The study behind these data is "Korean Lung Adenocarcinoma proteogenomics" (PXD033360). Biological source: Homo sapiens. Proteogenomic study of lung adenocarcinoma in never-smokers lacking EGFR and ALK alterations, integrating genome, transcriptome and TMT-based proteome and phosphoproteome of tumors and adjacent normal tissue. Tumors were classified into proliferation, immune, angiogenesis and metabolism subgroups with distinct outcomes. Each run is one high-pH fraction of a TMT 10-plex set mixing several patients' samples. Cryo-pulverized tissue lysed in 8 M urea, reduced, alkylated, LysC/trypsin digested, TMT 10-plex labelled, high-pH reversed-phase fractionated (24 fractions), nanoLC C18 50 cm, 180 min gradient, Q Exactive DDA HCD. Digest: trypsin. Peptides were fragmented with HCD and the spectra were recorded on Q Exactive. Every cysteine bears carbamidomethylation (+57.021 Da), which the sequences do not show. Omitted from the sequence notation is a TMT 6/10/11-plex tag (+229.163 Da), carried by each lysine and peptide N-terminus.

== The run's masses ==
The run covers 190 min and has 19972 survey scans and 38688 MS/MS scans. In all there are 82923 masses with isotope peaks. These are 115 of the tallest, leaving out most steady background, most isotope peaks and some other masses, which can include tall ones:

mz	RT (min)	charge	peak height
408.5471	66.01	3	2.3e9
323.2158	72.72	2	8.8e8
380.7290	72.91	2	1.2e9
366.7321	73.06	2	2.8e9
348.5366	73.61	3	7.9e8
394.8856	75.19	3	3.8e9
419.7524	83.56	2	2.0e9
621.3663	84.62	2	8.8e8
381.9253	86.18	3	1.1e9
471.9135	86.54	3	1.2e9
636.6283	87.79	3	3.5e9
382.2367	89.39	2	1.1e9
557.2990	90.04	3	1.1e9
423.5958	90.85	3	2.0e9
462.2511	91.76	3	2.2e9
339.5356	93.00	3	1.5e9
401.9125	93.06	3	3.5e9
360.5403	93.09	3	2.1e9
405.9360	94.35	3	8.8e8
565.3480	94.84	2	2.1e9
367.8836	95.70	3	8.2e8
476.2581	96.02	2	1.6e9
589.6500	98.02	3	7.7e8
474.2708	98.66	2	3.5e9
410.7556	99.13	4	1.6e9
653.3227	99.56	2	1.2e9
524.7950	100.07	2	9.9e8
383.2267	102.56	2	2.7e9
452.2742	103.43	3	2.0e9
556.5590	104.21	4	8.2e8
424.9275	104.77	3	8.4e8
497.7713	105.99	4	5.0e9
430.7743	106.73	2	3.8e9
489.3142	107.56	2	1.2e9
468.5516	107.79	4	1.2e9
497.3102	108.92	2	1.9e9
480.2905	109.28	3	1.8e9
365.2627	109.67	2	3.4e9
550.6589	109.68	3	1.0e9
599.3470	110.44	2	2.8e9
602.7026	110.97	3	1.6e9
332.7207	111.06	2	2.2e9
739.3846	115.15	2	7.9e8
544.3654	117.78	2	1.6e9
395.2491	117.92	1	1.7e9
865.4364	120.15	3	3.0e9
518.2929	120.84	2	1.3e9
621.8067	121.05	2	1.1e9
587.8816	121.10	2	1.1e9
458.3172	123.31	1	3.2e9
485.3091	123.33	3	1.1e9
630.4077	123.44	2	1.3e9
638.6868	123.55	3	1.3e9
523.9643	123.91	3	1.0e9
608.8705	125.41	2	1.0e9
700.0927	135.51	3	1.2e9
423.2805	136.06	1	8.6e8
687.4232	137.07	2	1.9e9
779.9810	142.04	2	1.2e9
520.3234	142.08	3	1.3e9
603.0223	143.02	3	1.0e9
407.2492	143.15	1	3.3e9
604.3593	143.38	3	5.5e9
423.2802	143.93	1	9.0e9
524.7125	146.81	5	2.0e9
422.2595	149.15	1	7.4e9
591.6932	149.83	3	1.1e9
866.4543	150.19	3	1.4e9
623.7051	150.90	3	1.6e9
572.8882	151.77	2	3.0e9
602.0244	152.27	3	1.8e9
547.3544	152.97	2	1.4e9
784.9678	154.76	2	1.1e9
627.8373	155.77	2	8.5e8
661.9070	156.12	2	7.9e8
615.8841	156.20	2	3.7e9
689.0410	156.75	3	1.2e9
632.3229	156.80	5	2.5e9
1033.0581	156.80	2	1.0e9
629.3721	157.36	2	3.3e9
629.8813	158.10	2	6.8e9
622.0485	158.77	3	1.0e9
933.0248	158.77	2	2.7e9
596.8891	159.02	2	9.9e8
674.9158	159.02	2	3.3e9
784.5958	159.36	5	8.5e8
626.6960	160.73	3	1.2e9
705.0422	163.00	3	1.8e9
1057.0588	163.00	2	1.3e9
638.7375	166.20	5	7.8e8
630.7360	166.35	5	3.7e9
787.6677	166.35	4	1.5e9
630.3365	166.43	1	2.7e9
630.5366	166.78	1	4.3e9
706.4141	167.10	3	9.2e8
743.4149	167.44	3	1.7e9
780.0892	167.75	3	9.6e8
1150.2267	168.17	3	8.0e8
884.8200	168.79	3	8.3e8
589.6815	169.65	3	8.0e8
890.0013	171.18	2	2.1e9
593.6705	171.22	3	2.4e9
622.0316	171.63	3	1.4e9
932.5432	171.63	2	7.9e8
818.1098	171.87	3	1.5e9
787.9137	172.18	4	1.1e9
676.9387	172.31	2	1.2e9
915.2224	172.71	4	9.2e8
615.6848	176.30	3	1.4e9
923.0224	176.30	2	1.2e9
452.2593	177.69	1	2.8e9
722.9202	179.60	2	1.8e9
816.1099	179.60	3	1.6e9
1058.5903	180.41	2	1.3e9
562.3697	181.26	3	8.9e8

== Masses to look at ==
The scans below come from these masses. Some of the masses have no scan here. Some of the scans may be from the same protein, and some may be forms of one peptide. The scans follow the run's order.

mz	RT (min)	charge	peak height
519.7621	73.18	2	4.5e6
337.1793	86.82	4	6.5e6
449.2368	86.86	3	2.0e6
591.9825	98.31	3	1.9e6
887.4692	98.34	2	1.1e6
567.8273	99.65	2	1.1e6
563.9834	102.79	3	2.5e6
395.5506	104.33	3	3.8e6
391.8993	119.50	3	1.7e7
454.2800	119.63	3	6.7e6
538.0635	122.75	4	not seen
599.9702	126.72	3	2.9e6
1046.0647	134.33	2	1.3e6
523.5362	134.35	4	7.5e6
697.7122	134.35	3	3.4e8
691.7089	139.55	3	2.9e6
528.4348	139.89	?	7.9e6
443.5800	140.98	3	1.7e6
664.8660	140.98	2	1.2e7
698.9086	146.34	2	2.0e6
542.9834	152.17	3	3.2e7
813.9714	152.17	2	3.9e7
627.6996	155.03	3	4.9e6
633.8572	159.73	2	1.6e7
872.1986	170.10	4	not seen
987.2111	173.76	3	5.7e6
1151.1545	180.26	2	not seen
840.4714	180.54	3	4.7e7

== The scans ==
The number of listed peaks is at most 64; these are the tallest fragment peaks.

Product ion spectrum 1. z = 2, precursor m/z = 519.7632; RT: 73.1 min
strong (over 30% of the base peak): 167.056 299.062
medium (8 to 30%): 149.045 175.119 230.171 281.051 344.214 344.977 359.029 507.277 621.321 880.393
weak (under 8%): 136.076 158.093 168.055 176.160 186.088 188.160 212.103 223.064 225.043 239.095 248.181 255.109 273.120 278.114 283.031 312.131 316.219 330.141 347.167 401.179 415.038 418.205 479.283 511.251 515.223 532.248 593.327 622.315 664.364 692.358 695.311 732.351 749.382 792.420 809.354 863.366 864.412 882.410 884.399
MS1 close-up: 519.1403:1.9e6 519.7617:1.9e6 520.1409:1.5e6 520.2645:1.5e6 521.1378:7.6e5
Sequences that fit:
  NYNAGDR (high, 99%)
Protein: Lysozyme C (LYZ, P61626)
Matched peaks:
imm. Y	136.076
y1-NH3	158.093
y1	175.119
intact tag	230.171
y2-NH3	273.120
a1	316.219
y3-NH3	330.141
b1	344.214
y3	347.167
y4-NH3	401.179
y4	418.205
a2	479.283
b2	507.277
precursor-NH3(2+)	511.251
y5-NH3	515.223
y5	532.248
a3	593.327
b3	621.321
a4	664.364
b4	692.358
y6	695.311
b5-NH3	732.351
b5	749.382
b6	864.412

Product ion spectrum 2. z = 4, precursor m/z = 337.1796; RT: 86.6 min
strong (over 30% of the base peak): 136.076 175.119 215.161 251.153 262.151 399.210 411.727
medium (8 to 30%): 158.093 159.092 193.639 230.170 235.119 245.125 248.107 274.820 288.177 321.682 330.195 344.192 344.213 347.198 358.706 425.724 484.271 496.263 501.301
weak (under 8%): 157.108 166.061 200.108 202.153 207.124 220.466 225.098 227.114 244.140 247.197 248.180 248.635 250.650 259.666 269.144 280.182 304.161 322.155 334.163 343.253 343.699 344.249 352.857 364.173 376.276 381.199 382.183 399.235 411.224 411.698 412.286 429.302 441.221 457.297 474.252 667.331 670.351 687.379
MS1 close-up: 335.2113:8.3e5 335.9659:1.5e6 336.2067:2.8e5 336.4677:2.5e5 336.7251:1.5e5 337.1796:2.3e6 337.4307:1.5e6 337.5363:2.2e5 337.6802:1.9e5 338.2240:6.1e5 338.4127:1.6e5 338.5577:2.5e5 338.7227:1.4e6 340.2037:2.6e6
Sequences that fit:
  RDWYPHSR (high, 99%)
Protein: Heat shock protein beta-1 (HSPB1, P04792)
Matched peaks:
imm. Y	136.076
y1-H2O	157.108
y1-NH3	158.093
imm. W	159.092
y1	175.119
b1(2+)	193.639
y3(2+)	200.108
int. PH-CO	207.124
int. HS	225.098
intact tag	230.170
int. PH	235.119
y2-H2O	244.140
y2-NH3	245.125
y4(2+)	248.635
b2(2+)	251.153
y2	262.151
b3(2+)	344.192
y3-H2O	381.199
y3-NH3	382.183
y3	399.210
b4(2+)	425.724
b5(2+)	474.252
b2-NH3	484.271
y4	496.263
b2	501.301
b3-NH3	670.351
b3	687.379

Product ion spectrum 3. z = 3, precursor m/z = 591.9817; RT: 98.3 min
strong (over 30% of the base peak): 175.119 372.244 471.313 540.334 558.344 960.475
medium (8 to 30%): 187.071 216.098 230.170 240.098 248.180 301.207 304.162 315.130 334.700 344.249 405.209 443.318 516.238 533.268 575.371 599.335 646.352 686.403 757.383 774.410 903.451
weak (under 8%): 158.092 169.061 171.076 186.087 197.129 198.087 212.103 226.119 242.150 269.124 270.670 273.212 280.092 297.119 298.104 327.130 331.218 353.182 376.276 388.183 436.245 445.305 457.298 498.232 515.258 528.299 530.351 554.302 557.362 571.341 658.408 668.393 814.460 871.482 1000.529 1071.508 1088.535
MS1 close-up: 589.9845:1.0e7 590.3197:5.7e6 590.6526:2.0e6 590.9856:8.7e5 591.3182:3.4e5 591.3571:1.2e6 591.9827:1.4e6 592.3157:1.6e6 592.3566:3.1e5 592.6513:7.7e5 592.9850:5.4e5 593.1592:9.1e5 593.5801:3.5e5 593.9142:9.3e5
Sequences that fit:
  AAVSQQGEQLQTER (high, 99%)
Protein: FYVE and coiled-coil domain-containing protein 1 (FYCO1, Q9BQS8)
Matched peaks:
y1-NH3	158.092
int. GE-H2O	169.061
y1	175.119
int. QG	186.087
int. GE	187.071
int. SQ-H2O	198.087
int. SQ	216.098
intact tag	230.170
int. QL	242.150
a1	273.212
int. QGE-H2O	297.119
b1	301.207
y2	304.162
int. QGE	315.130
a2	344.249
b2	372.244
y3-NH3	388.183
y3	405.209
a3	443.318
b3	471.313
y4-H2O	515.258
y4-NH3	516.238
a4	530.351
y4	533.268
b4-H2O	540.334
b4	558.344
y5	646.352
a5	658.408
b5-H2O	668.393
b5	686.403
y6-NH3	757.383
y6	774.410
b6	814.460
b7	871.482
y7	903.451
y8	960.475
b8	1000.529
y9-NH3	1071.508
y9	1088.535

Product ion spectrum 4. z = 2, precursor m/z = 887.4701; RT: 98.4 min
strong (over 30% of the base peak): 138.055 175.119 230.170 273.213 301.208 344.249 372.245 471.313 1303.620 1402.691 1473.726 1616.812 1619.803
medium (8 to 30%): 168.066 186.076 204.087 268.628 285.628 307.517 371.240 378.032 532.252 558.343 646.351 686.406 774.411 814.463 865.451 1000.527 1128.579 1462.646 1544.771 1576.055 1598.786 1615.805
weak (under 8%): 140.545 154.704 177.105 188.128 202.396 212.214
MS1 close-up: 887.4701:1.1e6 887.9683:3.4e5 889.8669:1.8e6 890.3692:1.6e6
The same neutral mass as scan 3, at another charge and at about the same time. Recurring here: scan 3's b3, b4, b5, b6, b8, y1, y5 and y6.
Sequences that fit:
  AAVSQQGEQLQTER (high, 99%)
Protein: FYVE and coiled-coil domain-containing protein 1 (FYCO1, Q9BQS8)
Matched peaks:
y1	175.119
intact tag	230.170
a1	273.213
b1	301.208
a2	344.249
b2	372.245
b3	471.313
b4	558.343
y5	646.351
b5	686.406
y6	774.411
b6	814.463
b8	1000.527
b9	1128.579
y11	1303.620
y12	1402.691
y13	1473.726

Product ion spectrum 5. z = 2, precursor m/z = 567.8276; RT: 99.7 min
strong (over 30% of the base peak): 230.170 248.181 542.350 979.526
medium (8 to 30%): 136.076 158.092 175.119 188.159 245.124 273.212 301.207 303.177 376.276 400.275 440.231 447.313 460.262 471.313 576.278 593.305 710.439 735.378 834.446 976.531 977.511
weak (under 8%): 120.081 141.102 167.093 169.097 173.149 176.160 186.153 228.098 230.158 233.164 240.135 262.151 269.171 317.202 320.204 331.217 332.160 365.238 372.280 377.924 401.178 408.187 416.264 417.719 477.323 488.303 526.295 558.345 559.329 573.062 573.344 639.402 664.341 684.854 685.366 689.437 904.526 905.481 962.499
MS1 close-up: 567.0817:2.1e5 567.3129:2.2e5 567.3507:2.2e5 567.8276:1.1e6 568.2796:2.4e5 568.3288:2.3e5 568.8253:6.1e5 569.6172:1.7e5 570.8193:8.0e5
Sequences that fit:
  AVAAPAYSR (high, 99%)
Protein: Heat shock protein beta-1 (HSPB1, P04792)
Matched peaks:
imm. Y	136.076
int. AP-CO	141.102
y1-NH3	158.092
int. AP	169.097
y1	175.119
intact tag	230.170
int. AAP	240.135
y2-NH3	245.124
y2	262.151
a1	273.212
b1	301.207
int. PAY	332.160
a2	372.280
b2	400.275
y3-NH3	408.187
b3	471.313
b4	542.350
y5-NH3	576.278
y5	593.305
b5	639.402
y6	664.341
b6	710.439
y7	735.378
y8	834.446

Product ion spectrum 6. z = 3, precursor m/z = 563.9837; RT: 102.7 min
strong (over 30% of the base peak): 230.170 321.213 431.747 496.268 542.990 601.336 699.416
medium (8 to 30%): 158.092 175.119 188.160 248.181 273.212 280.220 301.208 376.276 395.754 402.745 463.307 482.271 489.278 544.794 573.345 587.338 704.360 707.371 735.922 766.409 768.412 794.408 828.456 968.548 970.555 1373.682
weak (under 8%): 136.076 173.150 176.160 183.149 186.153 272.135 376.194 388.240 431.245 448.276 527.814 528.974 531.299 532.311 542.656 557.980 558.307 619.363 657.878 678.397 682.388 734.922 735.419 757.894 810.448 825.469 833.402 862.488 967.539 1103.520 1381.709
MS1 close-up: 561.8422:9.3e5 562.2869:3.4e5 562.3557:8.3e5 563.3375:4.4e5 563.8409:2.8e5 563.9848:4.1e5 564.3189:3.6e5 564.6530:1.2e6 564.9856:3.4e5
Sequences that fit:
  KCDEPILSNR (high, 99%)
Protein: Phosphatidylethanolamine-binding protein 1 (PEBP1, P30086)
Matched peaks:
y1-NH3	158.092
y1	175.119
intact tag	230.170
y2-NH3	272.135
y3	376.194
b3(2+)	431.747
y4	489.278
b4(2+)	496.268
b5(2+)	544.794
precursor-H2O(3+)	557.980
precursor-NH3(3+)	558.307
b6(2+)	601.336
b7(2+)	657.878
y6-NH3	682.388
y6	699.416
y7-H2O	810.448
y7	828.456
b3	862.488
y9	1103.520

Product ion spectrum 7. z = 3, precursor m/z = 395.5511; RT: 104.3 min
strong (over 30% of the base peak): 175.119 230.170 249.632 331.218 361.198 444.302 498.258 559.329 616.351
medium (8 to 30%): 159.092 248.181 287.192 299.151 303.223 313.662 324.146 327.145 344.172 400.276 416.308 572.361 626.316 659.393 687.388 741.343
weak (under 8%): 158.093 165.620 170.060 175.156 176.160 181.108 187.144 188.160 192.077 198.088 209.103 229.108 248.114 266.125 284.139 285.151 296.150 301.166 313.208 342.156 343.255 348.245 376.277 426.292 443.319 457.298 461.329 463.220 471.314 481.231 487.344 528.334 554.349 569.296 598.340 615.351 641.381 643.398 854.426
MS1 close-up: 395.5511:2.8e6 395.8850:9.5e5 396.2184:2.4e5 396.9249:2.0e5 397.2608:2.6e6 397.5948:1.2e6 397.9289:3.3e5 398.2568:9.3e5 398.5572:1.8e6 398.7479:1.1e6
Sequences that fit:
  TLDGAHWR (high, 99%)
Protein: Alpha-N-acetylgalactosaminide alpha-2,6-sialyltransferase 1 (ST6GALNAC1, Q9NSC7)
Matched peaks:
y1-NH3	158.093
imm. W	159.092
y1	175.119
int. AH-CO	181.108
int. AH	209.103
intact tag	230.170
y3(2+)	249.632
int. GAH	266.125
y4(2+)	285.151
int. HW-CO	296.150
a1	303.223
y5(2+)	313.662
int. HW	324.146
b1	331.218
y2-NH3	344.172
y2	361.198
a2	416.308
b2-H2O	426.292
b2	444.302
y3-NH3	481.231
y3	498.258
b3	559.329
y4	569.296
b4-H2O	598.340
b4	616.351
y5	626.316
a5	659.393
b5	687.388
y6	741.343
y7	854.426

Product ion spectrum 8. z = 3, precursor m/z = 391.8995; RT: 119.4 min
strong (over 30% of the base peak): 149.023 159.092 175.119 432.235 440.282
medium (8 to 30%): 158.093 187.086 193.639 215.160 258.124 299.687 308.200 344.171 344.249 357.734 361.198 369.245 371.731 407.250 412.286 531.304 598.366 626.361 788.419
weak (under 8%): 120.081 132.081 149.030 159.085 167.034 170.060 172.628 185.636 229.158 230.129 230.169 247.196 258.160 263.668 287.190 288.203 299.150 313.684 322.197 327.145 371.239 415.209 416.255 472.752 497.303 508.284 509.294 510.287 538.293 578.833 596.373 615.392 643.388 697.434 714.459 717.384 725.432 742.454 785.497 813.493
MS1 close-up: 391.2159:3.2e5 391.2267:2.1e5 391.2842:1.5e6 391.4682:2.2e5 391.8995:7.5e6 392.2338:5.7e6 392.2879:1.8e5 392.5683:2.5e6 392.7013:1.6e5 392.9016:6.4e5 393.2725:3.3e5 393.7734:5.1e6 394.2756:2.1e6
Sequences that fit:
  RAWVAWR (high, 99%)
Protein: Lysozyme C (LYZ, P61626)
Matched peaks:
y1-NH3	158.093
imm. W	159.092
y1	175.119
b1(2+)	193.639
b2(2+)	229.158
int. AW-CO	230.129
intact tag	230.169
int. AW	258.124
b3-NH3(2+)	313.684
b3(2+)	322.197
y2-NH3	344.171
y2	361.198
b4(2+)	371.731
b5(2+)	407.250
y3-NH3	415.209
y3	432.235
b2-NH3	440.282
y4	531.304
a3	615.392
b3-NH3	626.361
b3	643.388
a4	714.459
y5	717.384
b4-NH3	725.432
b4	742.454
a5	785.497
y6	788.419
b5	813.493

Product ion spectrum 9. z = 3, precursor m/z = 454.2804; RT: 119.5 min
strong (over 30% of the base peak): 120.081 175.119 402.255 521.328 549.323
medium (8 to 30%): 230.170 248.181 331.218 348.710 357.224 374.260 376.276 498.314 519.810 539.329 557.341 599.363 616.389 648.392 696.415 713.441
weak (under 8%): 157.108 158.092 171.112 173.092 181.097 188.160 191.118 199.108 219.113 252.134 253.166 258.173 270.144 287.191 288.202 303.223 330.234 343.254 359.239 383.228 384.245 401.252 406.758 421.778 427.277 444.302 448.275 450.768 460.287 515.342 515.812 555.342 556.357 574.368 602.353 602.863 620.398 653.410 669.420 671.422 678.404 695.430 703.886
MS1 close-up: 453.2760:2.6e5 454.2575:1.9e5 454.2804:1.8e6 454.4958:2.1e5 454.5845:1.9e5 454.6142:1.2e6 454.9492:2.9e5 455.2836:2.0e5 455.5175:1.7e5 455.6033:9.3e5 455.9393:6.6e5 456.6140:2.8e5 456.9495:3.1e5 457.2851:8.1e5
Sequences that fit:
  TAFVPTALRR (high, 99%)
Protein: Long-chain fatty acid transport protein 3 (SLC27A3, Q5K4L6)
Matched peaks:
imm. F	120.081
y1-H2O	157.108
y1-NH3	158.092
int. PT-CO	171.112
int. TA	173.092
y1	175.119
int. PT-H2O	181.097
int. AF-CO	191.118
int. PT	199.108
int. AF	219.113
intact tag	230.170
int. PTA-H2O	252.134
y4(2+)	258.173
int. PTA	270.144
a1	303.223
b1	331.218
y6-NH3(2+)	348.710
y6(2+)	357.224
a2	374.260
int. PTAL	383.228
b2-H2O	384.245
b2	402.255
y7(2+)	406.758
y3-NH3	427.277
y3	444.302
precursor-H2O(3+)	448.275
y4-NH3	498.314
y4	515.342
y9(2+)	515.812
a3	521.328
int. PTALR	539.329
b3	549.323
y5-NH3	599.363
y5	616.389
a4	620.398
b4	648.392
y6-H2O	695.430
y6-NH3	696.415
y6	713.441

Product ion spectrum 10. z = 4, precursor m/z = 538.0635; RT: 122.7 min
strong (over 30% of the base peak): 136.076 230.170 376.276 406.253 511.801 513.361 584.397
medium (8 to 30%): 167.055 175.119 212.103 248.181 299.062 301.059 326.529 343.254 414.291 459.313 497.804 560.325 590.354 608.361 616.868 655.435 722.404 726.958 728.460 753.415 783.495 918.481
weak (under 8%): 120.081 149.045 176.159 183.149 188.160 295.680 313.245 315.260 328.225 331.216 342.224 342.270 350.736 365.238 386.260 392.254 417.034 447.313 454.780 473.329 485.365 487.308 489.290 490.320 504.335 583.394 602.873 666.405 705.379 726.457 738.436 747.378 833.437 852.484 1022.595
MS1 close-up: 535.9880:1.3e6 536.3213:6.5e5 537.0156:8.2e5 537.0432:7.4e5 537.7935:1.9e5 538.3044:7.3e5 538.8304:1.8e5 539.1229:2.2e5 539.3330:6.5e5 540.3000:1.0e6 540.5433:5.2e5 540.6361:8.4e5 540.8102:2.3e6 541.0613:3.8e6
Sequences that fit:
  RTPVQPNPIVYM(+15.99)MK via the M+1 peak (low, 55%)
  RTPVQPNPIVYMM(+15.99)K via the M+1 peak (very low, 30%)
Too few site-determining ions to place the modification firmly.
Protein: NADH dehydrogenase [ubiquinone] 1 beta subcomplex subunit 10 (NDUFB10, O96000)
Matched peaks, taking the likeliest candidate:
imm. Y	136.076
intact tag	230.170
b4(2+)	342.224
y1	376.276
b5(2+)	406.253
b6(2+)	454.780
b7(2+)	511.801
b8(2+)	560.325
y3-CH4SO	590.354
b9-NH3(2+)	608.361
b9(2+)	616.868
b10(2+)	666.405
y4-CH4SO	753.415
y5-CH4SO	852.484
b7	1022.595

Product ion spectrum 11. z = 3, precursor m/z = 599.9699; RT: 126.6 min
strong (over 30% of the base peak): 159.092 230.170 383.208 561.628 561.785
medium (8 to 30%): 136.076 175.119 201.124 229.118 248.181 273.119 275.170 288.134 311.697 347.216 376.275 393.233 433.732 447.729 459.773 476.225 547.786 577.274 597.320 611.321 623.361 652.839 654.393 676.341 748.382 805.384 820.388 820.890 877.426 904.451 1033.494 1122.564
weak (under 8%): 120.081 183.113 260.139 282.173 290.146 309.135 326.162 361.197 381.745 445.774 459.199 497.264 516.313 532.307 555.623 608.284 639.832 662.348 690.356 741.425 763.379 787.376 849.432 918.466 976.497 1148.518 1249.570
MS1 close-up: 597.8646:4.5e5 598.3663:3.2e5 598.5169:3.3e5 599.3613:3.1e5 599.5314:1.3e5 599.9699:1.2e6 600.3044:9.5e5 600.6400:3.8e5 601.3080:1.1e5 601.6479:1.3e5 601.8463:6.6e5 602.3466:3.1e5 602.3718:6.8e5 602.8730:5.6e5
Sequences that fit:
  YRTDEVEVTWRD (high, 99%)
Protein: tRNA N6-adenosine threonylcarbamoyltransferase (OSGEP, Q9NPF4)
Matched peaks:
imm. Y	136.076
imm. W	159.092
int. VT-H2O	183.113
int. VT	201.124
int. EV	229.118
intact tag	230.170
int. TW-CO	260.139
y2-NH3	273.119
b2(2+)	275.170
int. TW	288.134
y2	290.146
b4(2+)	383.208
b1	393.233
b5(2+)	447.729
y3-NH3	459.199
y3	476.225
b6(2+)	497.264
b2-NH3	532.307
b7(2+)	561.785
y4	577.274
b8(2+)	611.321
b9-H2O(2+)	652.839
y5	676.341
b4-NH3	748.382
y6-H2O	787.376
y6	805.384
b5-NH3	877.426
y7	904.451
b6-NH3	976.497
y8	1033.494
b7	1122.564
y9	1148.518
y10	1249.570

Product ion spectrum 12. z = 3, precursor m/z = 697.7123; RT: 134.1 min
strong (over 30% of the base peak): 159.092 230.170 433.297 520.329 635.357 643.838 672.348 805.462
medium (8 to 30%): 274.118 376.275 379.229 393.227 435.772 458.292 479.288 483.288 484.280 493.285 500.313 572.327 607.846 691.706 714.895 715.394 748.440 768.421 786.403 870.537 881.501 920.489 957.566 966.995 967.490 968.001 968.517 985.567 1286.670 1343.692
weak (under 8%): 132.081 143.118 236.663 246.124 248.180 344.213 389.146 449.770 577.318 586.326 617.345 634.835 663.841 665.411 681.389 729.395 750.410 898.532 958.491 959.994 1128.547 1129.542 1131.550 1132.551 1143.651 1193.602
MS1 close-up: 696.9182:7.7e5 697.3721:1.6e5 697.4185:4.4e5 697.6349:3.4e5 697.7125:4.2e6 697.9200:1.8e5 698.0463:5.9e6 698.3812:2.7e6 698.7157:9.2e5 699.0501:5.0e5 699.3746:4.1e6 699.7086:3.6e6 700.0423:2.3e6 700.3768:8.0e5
Sequences that fit:
  NRPTSISWDGLDSGK (high, 99%)
Protein: Phosphatidylethanolamine-binding protein 1 (PEBP1, P30086)
Matched peaks:
imm. W	159.092
intact tag	230.170
int. SW-CO	246.124
int. SW	274.118
b1	344.213
y1	376.275
int. SWD	389.146
b5(2+)	393.227
y2	433.297
b6(2+)	449.770
b2-NH3	483.288
b7-H2O(2+)	484.280
b7(2+)	493.285
b2	500.313
y3	520.329
b8-H2O(2+)	577.318
b8(2+)	586.326
y4-H2O	617.345
b9-H2O(2+)	634.835
y4	635.357
b9(2+)	643.838
b10-NH3(2+)	663.841
b10(2+)	672.348
b4-NH3	681.389
precursor-H2O(3+)	691.706
y5	748.440
b5-NH3	768.421
b12(2+)	786.403
y6	805.462
a6	870.537
b6-NH3	881.501
b6	898.532
y7	920.489
a7	957.566
b7	985.567
y9	1193.602
b9	1286.670
b10	1343.692

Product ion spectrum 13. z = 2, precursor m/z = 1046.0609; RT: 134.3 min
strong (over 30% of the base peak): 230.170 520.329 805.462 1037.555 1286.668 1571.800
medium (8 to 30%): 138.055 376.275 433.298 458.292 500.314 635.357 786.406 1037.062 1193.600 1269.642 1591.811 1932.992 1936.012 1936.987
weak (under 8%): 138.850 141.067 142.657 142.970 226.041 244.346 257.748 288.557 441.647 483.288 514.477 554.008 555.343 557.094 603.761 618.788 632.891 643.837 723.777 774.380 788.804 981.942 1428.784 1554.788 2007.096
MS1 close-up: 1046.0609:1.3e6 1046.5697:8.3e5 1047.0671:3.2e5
Same neutral mass as scan 12, in a different charge state and at about the same time. Shared peaks include that scan's b9(2+), b12(2+), y1, y2, y3, y4, y6 and y9.
Sequences that fit:
  NRPTSISWDGLDSGK (high, 99%)
Protein: Phosphatidylethanolamine-binding protein 1 (PEBP1, P30086)
Matched peaks:
intact tag	230.170
y1	376.275
y2	433.298
b2-NH3	483.288
b2	500.314
y3	520.329
y4	635.357
b9(2+)	643.837
b12(2+)	786.406
y6	805.462
precursor-H2O(2+)	1037.062
precursor-NH3(2+)	1037.555
y9	1193.600
b9-NH3	1269.642
b9	1286.668
b12	1571.800
y13	1591.811

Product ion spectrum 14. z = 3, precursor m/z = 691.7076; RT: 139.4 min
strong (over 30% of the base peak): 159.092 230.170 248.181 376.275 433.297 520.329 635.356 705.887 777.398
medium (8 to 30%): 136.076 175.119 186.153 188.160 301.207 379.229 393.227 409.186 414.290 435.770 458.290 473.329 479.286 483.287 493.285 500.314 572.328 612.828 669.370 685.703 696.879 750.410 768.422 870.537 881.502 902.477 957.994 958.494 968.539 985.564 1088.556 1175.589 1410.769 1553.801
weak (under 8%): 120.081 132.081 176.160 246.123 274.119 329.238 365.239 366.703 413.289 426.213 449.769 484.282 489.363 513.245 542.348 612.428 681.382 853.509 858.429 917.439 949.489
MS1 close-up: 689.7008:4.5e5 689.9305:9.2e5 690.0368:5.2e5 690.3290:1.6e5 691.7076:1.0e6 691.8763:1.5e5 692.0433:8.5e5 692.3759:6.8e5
Relative to scan 13, this peptide measures about 18.01 Da lighter. Recurring here: scan 13's b2, y1, y2, y3 and y4. Shifted by that mass, divided by the ion's charge: that scan's b12 to 1553.801, b12(2+) to 777.398, y9 to 1175.589.
Sequences that fit:
  NRPTSISWD(-18.01)GLDSGK (fairly high, 85%)
Protein: Phosphatidylethanolamine-binding protein 1 (PEBP1, P30086)
Matched peaks:
imm. W	159.092
intact tag	230.170
int. SW-CO	246.123
int. SW	274.119
y1	376.275
b5(2+)	393.227
y2	433.297
b6(2+)	449.769
b2-NH3	483.287
b7-H2O(2+)	484.282
b7(2+)	493.285
b2	500.314
y3	520.329
y4	635.356
b4-NH3	681.382
precursor-H2O(3+)	685.703
b5-NH3	768.422
b12(2+)	777.398
b6-NH3	881.502
y7	902.477
b7-NH3	968.539
b7	985.564
y8	1088.556
y9	1175.589
b12	1553.801

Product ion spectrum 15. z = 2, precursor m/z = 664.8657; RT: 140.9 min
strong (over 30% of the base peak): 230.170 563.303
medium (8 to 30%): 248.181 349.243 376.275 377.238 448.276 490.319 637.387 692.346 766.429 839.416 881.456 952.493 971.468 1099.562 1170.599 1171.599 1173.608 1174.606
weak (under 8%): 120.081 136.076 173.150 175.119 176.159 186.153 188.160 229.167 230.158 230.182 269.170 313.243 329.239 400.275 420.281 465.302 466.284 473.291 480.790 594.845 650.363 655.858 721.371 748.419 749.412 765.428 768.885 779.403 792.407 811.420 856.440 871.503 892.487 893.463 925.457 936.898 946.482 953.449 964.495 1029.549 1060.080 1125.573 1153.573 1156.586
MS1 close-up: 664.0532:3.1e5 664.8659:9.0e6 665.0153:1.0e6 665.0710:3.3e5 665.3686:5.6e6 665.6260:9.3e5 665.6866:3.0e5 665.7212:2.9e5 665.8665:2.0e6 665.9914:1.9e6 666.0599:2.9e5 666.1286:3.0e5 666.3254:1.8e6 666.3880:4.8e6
Sequences that fit:
  FADEFNK (high, 99%)
Protein: Serine hydrolase BPHL (BPHL, Q86WA6)
Matched peaks:
imm. F	120.081
intact tag	230.170
a1	349.243
y1	376.275
b1	377.238
a2	420.281
b2	448.276
y2-NH3	473.291
y2	490.319
b3	563.303
y3	637.387
precursor-H2O(2+)	655.858
b4	692.346
y4-H2O	748.419
y4	766.429
a5	811.420
b5	839.416
y5	881.456
a6	925.457
y6	952.493
b6	953.449

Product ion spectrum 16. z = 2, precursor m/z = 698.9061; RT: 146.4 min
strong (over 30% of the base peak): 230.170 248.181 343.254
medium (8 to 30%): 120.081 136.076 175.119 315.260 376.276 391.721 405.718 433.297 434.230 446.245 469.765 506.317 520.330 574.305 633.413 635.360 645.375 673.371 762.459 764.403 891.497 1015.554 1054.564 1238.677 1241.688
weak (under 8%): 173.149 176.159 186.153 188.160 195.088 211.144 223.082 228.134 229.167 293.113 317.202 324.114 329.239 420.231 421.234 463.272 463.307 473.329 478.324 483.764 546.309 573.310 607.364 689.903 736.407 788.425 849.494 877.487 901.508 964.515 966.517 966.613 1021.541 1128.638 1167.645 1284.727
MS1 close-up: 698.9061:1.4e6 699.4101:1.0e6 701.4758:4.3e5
Sequences that fit:
  LYEQ(+0.98)LSGK (high, 99%)
Protein: Phosphatidylethanolamine-binding protein 1 (PEBP1, P30086)
Matched peaks:
imm. Y	136.076
intact tag	230.170
a1	315.260
b1	343.254
y1	376.276
y2	433.297
a2	478.324
b2	506.317
y3	520.330
a3	607.364
y4	633.413
b3	635.360
precursor-H2O(2+)	689.903
a4	736.407
y5	762.459
b4	764.403
a5	849.494
b5	877.487
y6	891.497
b6	964.515
b7	1021.541
y7	1054.564

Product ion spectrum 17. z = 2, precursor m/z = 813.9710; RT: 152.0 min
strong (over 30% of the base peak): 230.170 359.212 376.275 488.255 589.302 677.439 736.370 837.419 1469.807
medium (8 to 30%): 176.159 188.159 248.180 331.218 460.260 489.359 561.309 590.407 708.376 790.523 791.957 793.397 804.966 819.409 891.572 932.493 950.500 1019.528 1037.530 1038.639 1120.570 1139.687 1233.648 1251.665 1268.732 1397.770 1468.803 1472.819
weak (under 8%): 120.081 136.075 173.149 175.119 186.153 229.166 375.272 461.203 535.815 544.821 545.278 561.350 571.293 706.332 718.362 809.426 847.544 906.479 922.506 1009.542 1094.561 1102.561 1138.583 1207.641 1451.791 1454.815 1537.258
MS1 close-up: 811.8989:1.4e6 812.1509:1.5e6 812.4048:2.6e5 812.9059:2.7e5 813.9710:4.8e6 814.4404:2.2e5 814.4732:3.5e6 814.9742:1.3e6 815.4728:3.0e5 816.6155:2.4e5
Sequences that fit:
  EETFTLSTIK (high, 99%)
Protein: Coatomer subunit gamma-1 (COPG1, Q9Y678)
Matched peaks:
imm. F	120.081
intact tag	230.170
a1	331.218
b1	359.212
y1	376.275
a2	460.260
b2	488.255
y2	489.359
a3	561.309
b3-H2O	571.293
b3	589.302
y3	590.407
y4	677.439
a4	708.376
b4-H2O	718.362
b4	736.370
y5	790.523
precursor-H2O(2+)	804.966
a5	809.426
b5-H2O	819.409
b5	837.419
y6	891.572
a6	922.506
b6-H2O	932.493
b6	950.500
a7	1009.542
b7-H2O	1019.528
b7	1037.530
y7	1038.639
b8-H2O	1120.570
b8	1138.583
y8	1139.687
b9-H2O	1233.648
b9	1251.665
y9	1268.732

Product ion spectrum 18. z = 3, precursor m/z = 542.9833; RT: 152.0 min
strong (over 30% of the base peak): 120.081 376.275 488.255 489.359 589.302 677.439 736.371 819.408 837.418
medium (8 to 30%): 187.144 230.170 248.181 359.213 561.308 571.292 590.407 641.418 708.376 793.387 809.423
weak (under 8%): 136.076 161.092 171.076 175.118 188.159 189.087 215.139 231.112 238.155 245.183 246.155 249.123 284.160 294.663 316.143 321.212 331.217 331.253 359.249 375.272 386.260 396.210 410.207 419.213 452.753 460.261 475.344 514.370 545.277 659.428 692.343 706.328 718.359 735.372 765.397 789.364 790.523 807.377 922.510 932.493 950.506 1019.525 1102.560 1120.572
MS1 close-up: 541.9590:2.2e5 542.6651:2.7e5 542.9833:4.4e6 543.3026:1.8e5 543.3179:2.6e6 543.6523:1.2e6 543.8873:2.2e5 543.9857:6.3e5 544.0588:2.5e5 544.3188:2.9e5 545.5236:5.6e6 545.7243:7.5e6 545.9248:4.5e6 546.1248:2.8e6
Same neutral mass as scan 17, at another charge and at about the same time. Recurring here: that scan's b4, b5, b6, y1, y2, y3, y4 and y5.
Sequences that fit:
  EETFTLSTIK (high, 99%)
Protein: Coatomer subunit gamma-1 (COPG1, Q9Y678)
Matched peaks:
imm. F	120.081
int. ST-CO	161.092
int. ST-H2O	171.076
int. TL-CO	187.144
int. ST	189.087
int. TL	215.139
intact tag	230.170
int. TF-H2O	231.112
y2(2+)	245.183
int. TF	249.123
a1	331.217
b1	359.213
y1-NH3	359.249
y1	376.275
a2	460.261
b2	488.255
y2	489.359
a3	561.308
b3-H2O	571.292
b3	589.302
y3	590.407
y4-H2O	659.428
y4	677.439
a4	708.376
b4-H2O	718.359
b4	736.371
y5	790.523
a5	809.423
b5-H2O	819.408
b5	837.418
a6	922.510
b6-H2O	932.493
b6	950.506
b7-H2O	1019.525
b8-H2O	1120.572

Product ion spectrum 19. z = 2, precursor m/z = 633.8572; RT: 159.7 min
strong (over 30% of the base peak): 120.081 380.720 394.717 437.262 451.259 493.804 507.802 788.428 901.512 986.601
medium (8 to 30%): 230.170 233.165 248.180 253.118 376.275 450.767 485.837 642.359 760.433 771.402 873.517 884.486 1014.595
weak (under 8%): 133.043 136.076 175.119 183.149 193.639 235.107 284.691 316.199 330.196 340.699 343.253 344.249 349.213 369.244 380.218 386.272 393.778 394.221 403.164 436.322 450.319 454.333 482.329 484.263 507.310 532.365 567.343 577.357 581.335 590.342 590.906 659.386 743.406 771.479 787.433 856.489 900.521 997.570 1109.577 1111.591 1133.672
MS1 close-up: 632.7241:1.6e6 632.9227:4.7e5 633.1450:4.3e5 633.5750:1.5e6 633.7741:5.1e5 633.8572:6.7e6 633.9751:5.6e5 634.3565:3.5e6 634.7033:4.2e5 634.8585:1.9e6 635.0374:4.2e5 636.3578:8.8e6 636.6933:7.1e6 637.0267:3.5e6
Sequences that fit:
  RICELLFS (high, 98%)
Protein: Phosphomannomutase 2 (PMM2, O15305)
Matched peaks:
imm. F	120.081
imm. C(cam)	133.043
intact tag	230.170
y2-H2O	235.107
y2	253.118
b1	386.272
b4(2+)	394.717
int. ICE	403.164
b5(2+)	451.259
b2-NH3	482.329
b6(2+)	507.802
b7(2+)	581.335
b3-NH3	642.359
b3	659.386
a4	760.433
b4-NH3	771.402
b4	788.428
a5	873.517
b5-NH3	884.486
b5	901.512
a6	986.601
b6-NH3	997.570
b6	1014.595

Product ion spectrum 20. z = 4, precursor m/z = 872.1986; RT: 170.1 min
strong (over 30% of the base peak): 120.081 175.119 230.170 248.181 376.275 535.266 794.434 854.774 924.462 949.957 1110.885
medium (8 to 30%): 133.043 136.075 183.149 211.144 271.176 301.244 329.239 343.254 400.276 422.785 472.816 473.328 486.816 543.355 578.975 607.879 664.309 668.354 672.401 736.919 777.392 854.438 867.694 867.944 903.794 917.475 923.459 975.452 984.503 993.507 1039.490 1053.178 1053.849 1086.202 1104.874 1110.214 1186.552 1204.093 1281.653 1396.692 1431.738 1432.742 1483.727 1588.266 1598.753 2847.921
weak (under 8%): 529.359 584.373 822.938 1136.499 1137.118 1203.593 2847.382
Sequences that fit:
  VASKQLEEEDGSRDSPLFDFIESCLR (high, 99%)
Protein: Coatomer subunit gamma-1 (COPG1, Q9Y678)
Matched peaks:
imm. F	120.081
imm. C(cam)	133.043
y1	175.119
int. PL-CO	183.149
int. PL	211.144
intact tag	230.170
y2-NH3	271.176
a1	301.244
b1	329.239
b2	400.276
b4(2+)	422.785
b5(2+)	486.816
y4	535.266
b6(2+)	543.355
b7(2+)	607.879
y5	664.309
b14(3+)	668.354
b8(2+)	672.401
b9(2+)	736.919
y6	777.392
b10(2+)	794.434
b11(2+)	822.938
b19(3+)	854.774
precursor-H2O(4+)	867.694
precursor-NH3(4+)	867.944
b20(3+)	903.794
y7	924.462
y16(2+)	949.957
b22(3+)	984.503
b14-NH3(2+)	993.507
y8	1039.490
y25(3+)	1053.178
y9	1186.552
b19(2+)	1281.653
y11	1396.692
y12	1483.727
y13	1598.753

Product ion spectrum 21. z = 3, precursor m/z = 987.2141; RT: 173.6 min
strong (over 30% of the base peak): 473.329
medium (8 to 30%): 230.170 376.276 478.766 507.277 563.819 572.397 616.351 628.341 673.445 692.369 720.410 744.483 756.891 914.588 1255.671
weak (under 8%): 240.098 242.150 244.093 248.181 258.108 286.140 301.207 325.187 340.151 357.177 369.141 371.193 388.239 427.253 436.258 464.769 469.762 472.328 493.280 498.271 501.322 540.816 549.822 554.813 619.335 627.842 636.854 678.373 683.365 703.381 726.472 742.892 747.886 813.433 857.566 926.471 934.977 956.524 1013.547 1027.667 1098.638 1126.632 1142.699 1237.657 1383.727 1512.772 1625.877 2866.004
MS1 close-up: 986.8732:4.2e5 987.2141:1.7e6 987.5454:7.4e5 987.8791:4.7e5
Sequences that fit:
  ASLDSM(+15.99)LGGLEQELQDLGIATVPK (fairly high, 90%)
Protein: Leupaxin (LPXN, O60711)
Matched peaks:
intact tag	230.170
int. EQ-H2O	240.098
int. LQ	242.150
int. QD	244.093
int. EQ	258.108
int. DLG	286.140
b1	301.207
int. LQD	357.177
int. LEQ	371.193
y1	376.276
b2	388.239
y2	473.329
b3	501.322
y3	572.397
b4	616.351
y4	673.445
b5	703.381
y5-H2O	726.472
y5	744.483
y6	857.566
y7	914.588
b8-CH4SO	956.524
b9-CH4SO	1013.547
y8	1027.667
b10-CH4SO	1126.632
y9	1142.699
b11-CH4SO	1255.671
b12-CH4SO	1383.727
b13-CH4SO	1512.772

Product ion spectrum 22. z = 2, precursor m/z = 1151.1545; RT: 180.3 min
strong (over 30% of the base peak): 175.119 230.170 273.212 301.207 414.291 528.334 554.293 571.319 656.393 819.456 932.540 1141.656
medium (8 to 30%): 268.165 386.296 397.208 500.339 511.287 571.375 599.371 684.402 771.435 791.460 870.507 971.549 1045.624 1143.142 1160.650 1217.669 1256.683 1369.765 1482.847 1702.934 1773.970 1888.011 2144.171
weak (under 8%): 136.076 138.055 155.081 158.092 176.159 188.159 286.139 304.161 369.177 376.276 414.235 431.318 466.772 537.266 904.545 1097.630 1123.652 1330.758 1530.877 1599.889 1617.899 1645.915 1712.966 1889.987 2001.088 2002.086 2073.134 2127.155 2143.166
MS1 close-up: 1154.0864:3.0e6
Sequences that fit:
  ALNAGYILN(+0.98)GLTVSIPGLER (high, 99%)
Protein: Coatomer subunit gamma-1 (COPG1, Q9Y678)
Matched peaks:
imm. Y	136.076
int. PG	155.081
y1-NH3	158.092
y1	175.119
intact tag	230.170
int. IPG	268.165
a1	273.212
int. LN(+0.98)G	286.139
b1	301.207
y2	304.161
a2	386.296
int. PGLE	397.208
b2	414.291
a3	500.339
b3	528.334
y5-NH3	554.293
y5	571.319
a4	571.375
b4	599.371
b5	656.393
y6	684.402
y7	771.435
a6	791.460
b6	819.456
y8	870.507
a7	904.545
b7	932.540
y9	971.549
b8	1045.624
y11-H2O	1123.652
y11	1141.656
b9	1160.650
b10	1217.669
y12	1256.683
b11	1330.758
y13	1369.765
y14	1482.847
b13	1530.877
b14-H2O	1599.889
b14	1617.899
y15	1645.915
y16	1702.934
b15-H2O	1712.966
y17	1773.970
y18	1888.011
y19	2001.088
y19+i	2002.086

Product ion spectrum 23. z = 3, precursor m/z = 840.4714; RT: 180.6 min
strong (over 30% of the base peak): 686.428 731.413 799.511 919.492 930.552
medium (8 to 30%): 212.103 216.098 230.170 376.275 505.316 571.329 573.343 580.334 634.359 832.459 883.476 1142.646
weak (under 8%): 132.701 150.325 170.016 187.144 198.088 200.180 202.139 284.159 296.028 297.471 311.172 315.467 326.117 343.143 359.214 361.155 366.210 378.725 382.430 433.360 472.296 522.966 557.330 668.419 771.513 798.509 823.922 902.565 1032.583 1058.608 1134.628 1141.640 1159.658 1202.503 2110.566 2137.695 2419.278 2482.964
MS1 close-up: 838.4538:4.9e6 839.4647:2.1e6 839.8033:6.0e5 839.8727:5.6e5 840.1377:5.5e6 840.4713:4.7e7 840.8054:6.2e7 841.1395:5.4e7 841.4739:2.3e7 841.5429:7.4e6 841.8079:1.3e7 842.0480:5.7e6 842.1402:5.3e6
Sequences that fit:
  EITLLMQTLNTLSTPEEK (high, 99%)
Protein: Alpha-taxilin (TXLNA, P40222)
Matched peaks:
int. NT-H2O	198.088
int. NT	216.098
intact tag	230.170
int. MQT-H2O	343.143
b1	359.214
int. MQT	361.155
y4(2+)	366.210
y1	376.275
b2	472.296
y2	505.316
b3	573.343
y3	634.359
b4-H2O	668.419
b4	686.428
y4	731.413
a5	771.513
b5	799.511
y5	832.459
y6	919.492
b6	930.552
y7	1032.583
b7	1058.608
b8-H2O	1141.640
b8	1159.658

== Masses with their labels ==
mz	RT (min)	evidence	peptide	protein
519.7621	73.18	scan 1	NYNAGDR	LYZ
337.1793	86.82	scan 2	RDWYPHSR	HSPB1
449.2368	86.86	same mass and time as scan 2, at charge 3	RDWYPHSR	HSPB1
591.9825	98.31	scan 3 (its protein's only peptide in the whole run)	AAVSQQGEQLQTER	FYCO1 (rests on one peptide)
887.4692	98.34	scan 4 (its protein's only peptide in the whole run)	AAVSQQGEQLQTER	FYCO1 (rests on one peptide)
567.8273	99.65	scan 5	AVAAPAYSR	HSPB1
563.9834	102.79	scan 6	KCDEPILSNR	PEBP1
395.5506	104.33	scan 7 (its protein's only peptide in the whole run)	TLDGAHWR	ST6GALNAC1 (rests on one peptide)
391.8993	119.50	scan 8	RAWVAWR	LYZ
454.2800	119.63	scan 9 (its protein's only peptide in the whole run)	TAFVPTALRR	SLC27A3 (rests on one peptide)
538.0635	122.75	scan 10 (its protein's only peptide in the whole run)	RTPVQPNPIVYM(+15.99)MK via the M+1 peak (site uncertain)	NDUFB10 (rests on one peptide)
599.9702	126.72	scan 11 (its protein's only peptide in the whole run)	YRTDEVEVTWRD	OSGEP (rests on one peptide)
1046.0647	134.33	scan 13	NRPTSISWDGLDSGK	PEBP1
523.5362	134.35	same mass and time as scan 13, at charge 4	NRPTSISWDGLDSGK	PEBP1
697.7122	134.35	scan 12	NRPTSISWDGLDSGK	PEBP1
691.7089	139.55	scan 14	NRPTSISWD(-18.01)GLDSGK	PEBP1
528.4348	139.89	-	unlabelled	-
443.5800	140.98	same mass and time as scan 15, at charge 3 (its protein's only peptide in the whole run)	FADEFNK	BPHL (rests on one peptide)
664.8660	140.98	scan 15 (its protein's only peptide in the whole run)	FADEFNK	BPHL (rests on one peptide)
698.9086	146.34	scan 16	LYEQ(+0.98)LSGK	PEBP1
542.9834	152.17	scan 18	EETFTLSTIK	COPG1
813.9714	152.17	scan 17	EETFTLSTIK	COPG1
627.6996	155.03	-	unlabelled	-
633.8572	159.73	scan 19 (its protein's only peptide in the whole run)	RICELLFS	PMM2 (rests on one peptide)
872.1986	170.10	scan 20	VASKQLEEEDGSRDSPLFDFIESCLR	COPG1
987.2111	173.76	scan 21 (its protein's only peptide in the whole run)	ASLDSM(+15.99)LGGLEQELQDLGIATVPK	LPXN (rests on one peptide)
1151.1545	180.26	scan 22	ALNAGYILN(+0.98)GLTVSIPGLER	COPG1
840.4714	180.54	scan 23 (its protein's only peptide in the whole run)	EITLLMQTLNTLSTPEEK	TXLNA (rests on one peptide)

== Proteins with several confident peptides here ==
- Scans 1 and 8: 2 peptides of Lysozyme C (LYZ, P61626). These scans cover residues 62-68 and 125-131 of its 148 residues.
- Scans 2 and 5: 2 peptides of Heat shock protein beta-1 (HSPB1, P04792). These scans cover residues 20-27 and 67-75 of its 205 residues.
- Scans 6, 12, 13, 14 and 16: 3 peptides of Phosphatidylethanolamine-binding protein 1 (PEBP1, P30086). These scans cover residues 48-62, 132-141 and 180-187 of its 187 residues.
- Scans 17, 18, 20 and 22: 3 peptides of Coatomer subunit gamma-1 (COPG1, Q9Y678). These scans cover residues 235-260, 541-560 and 786-795 of its 874 residues.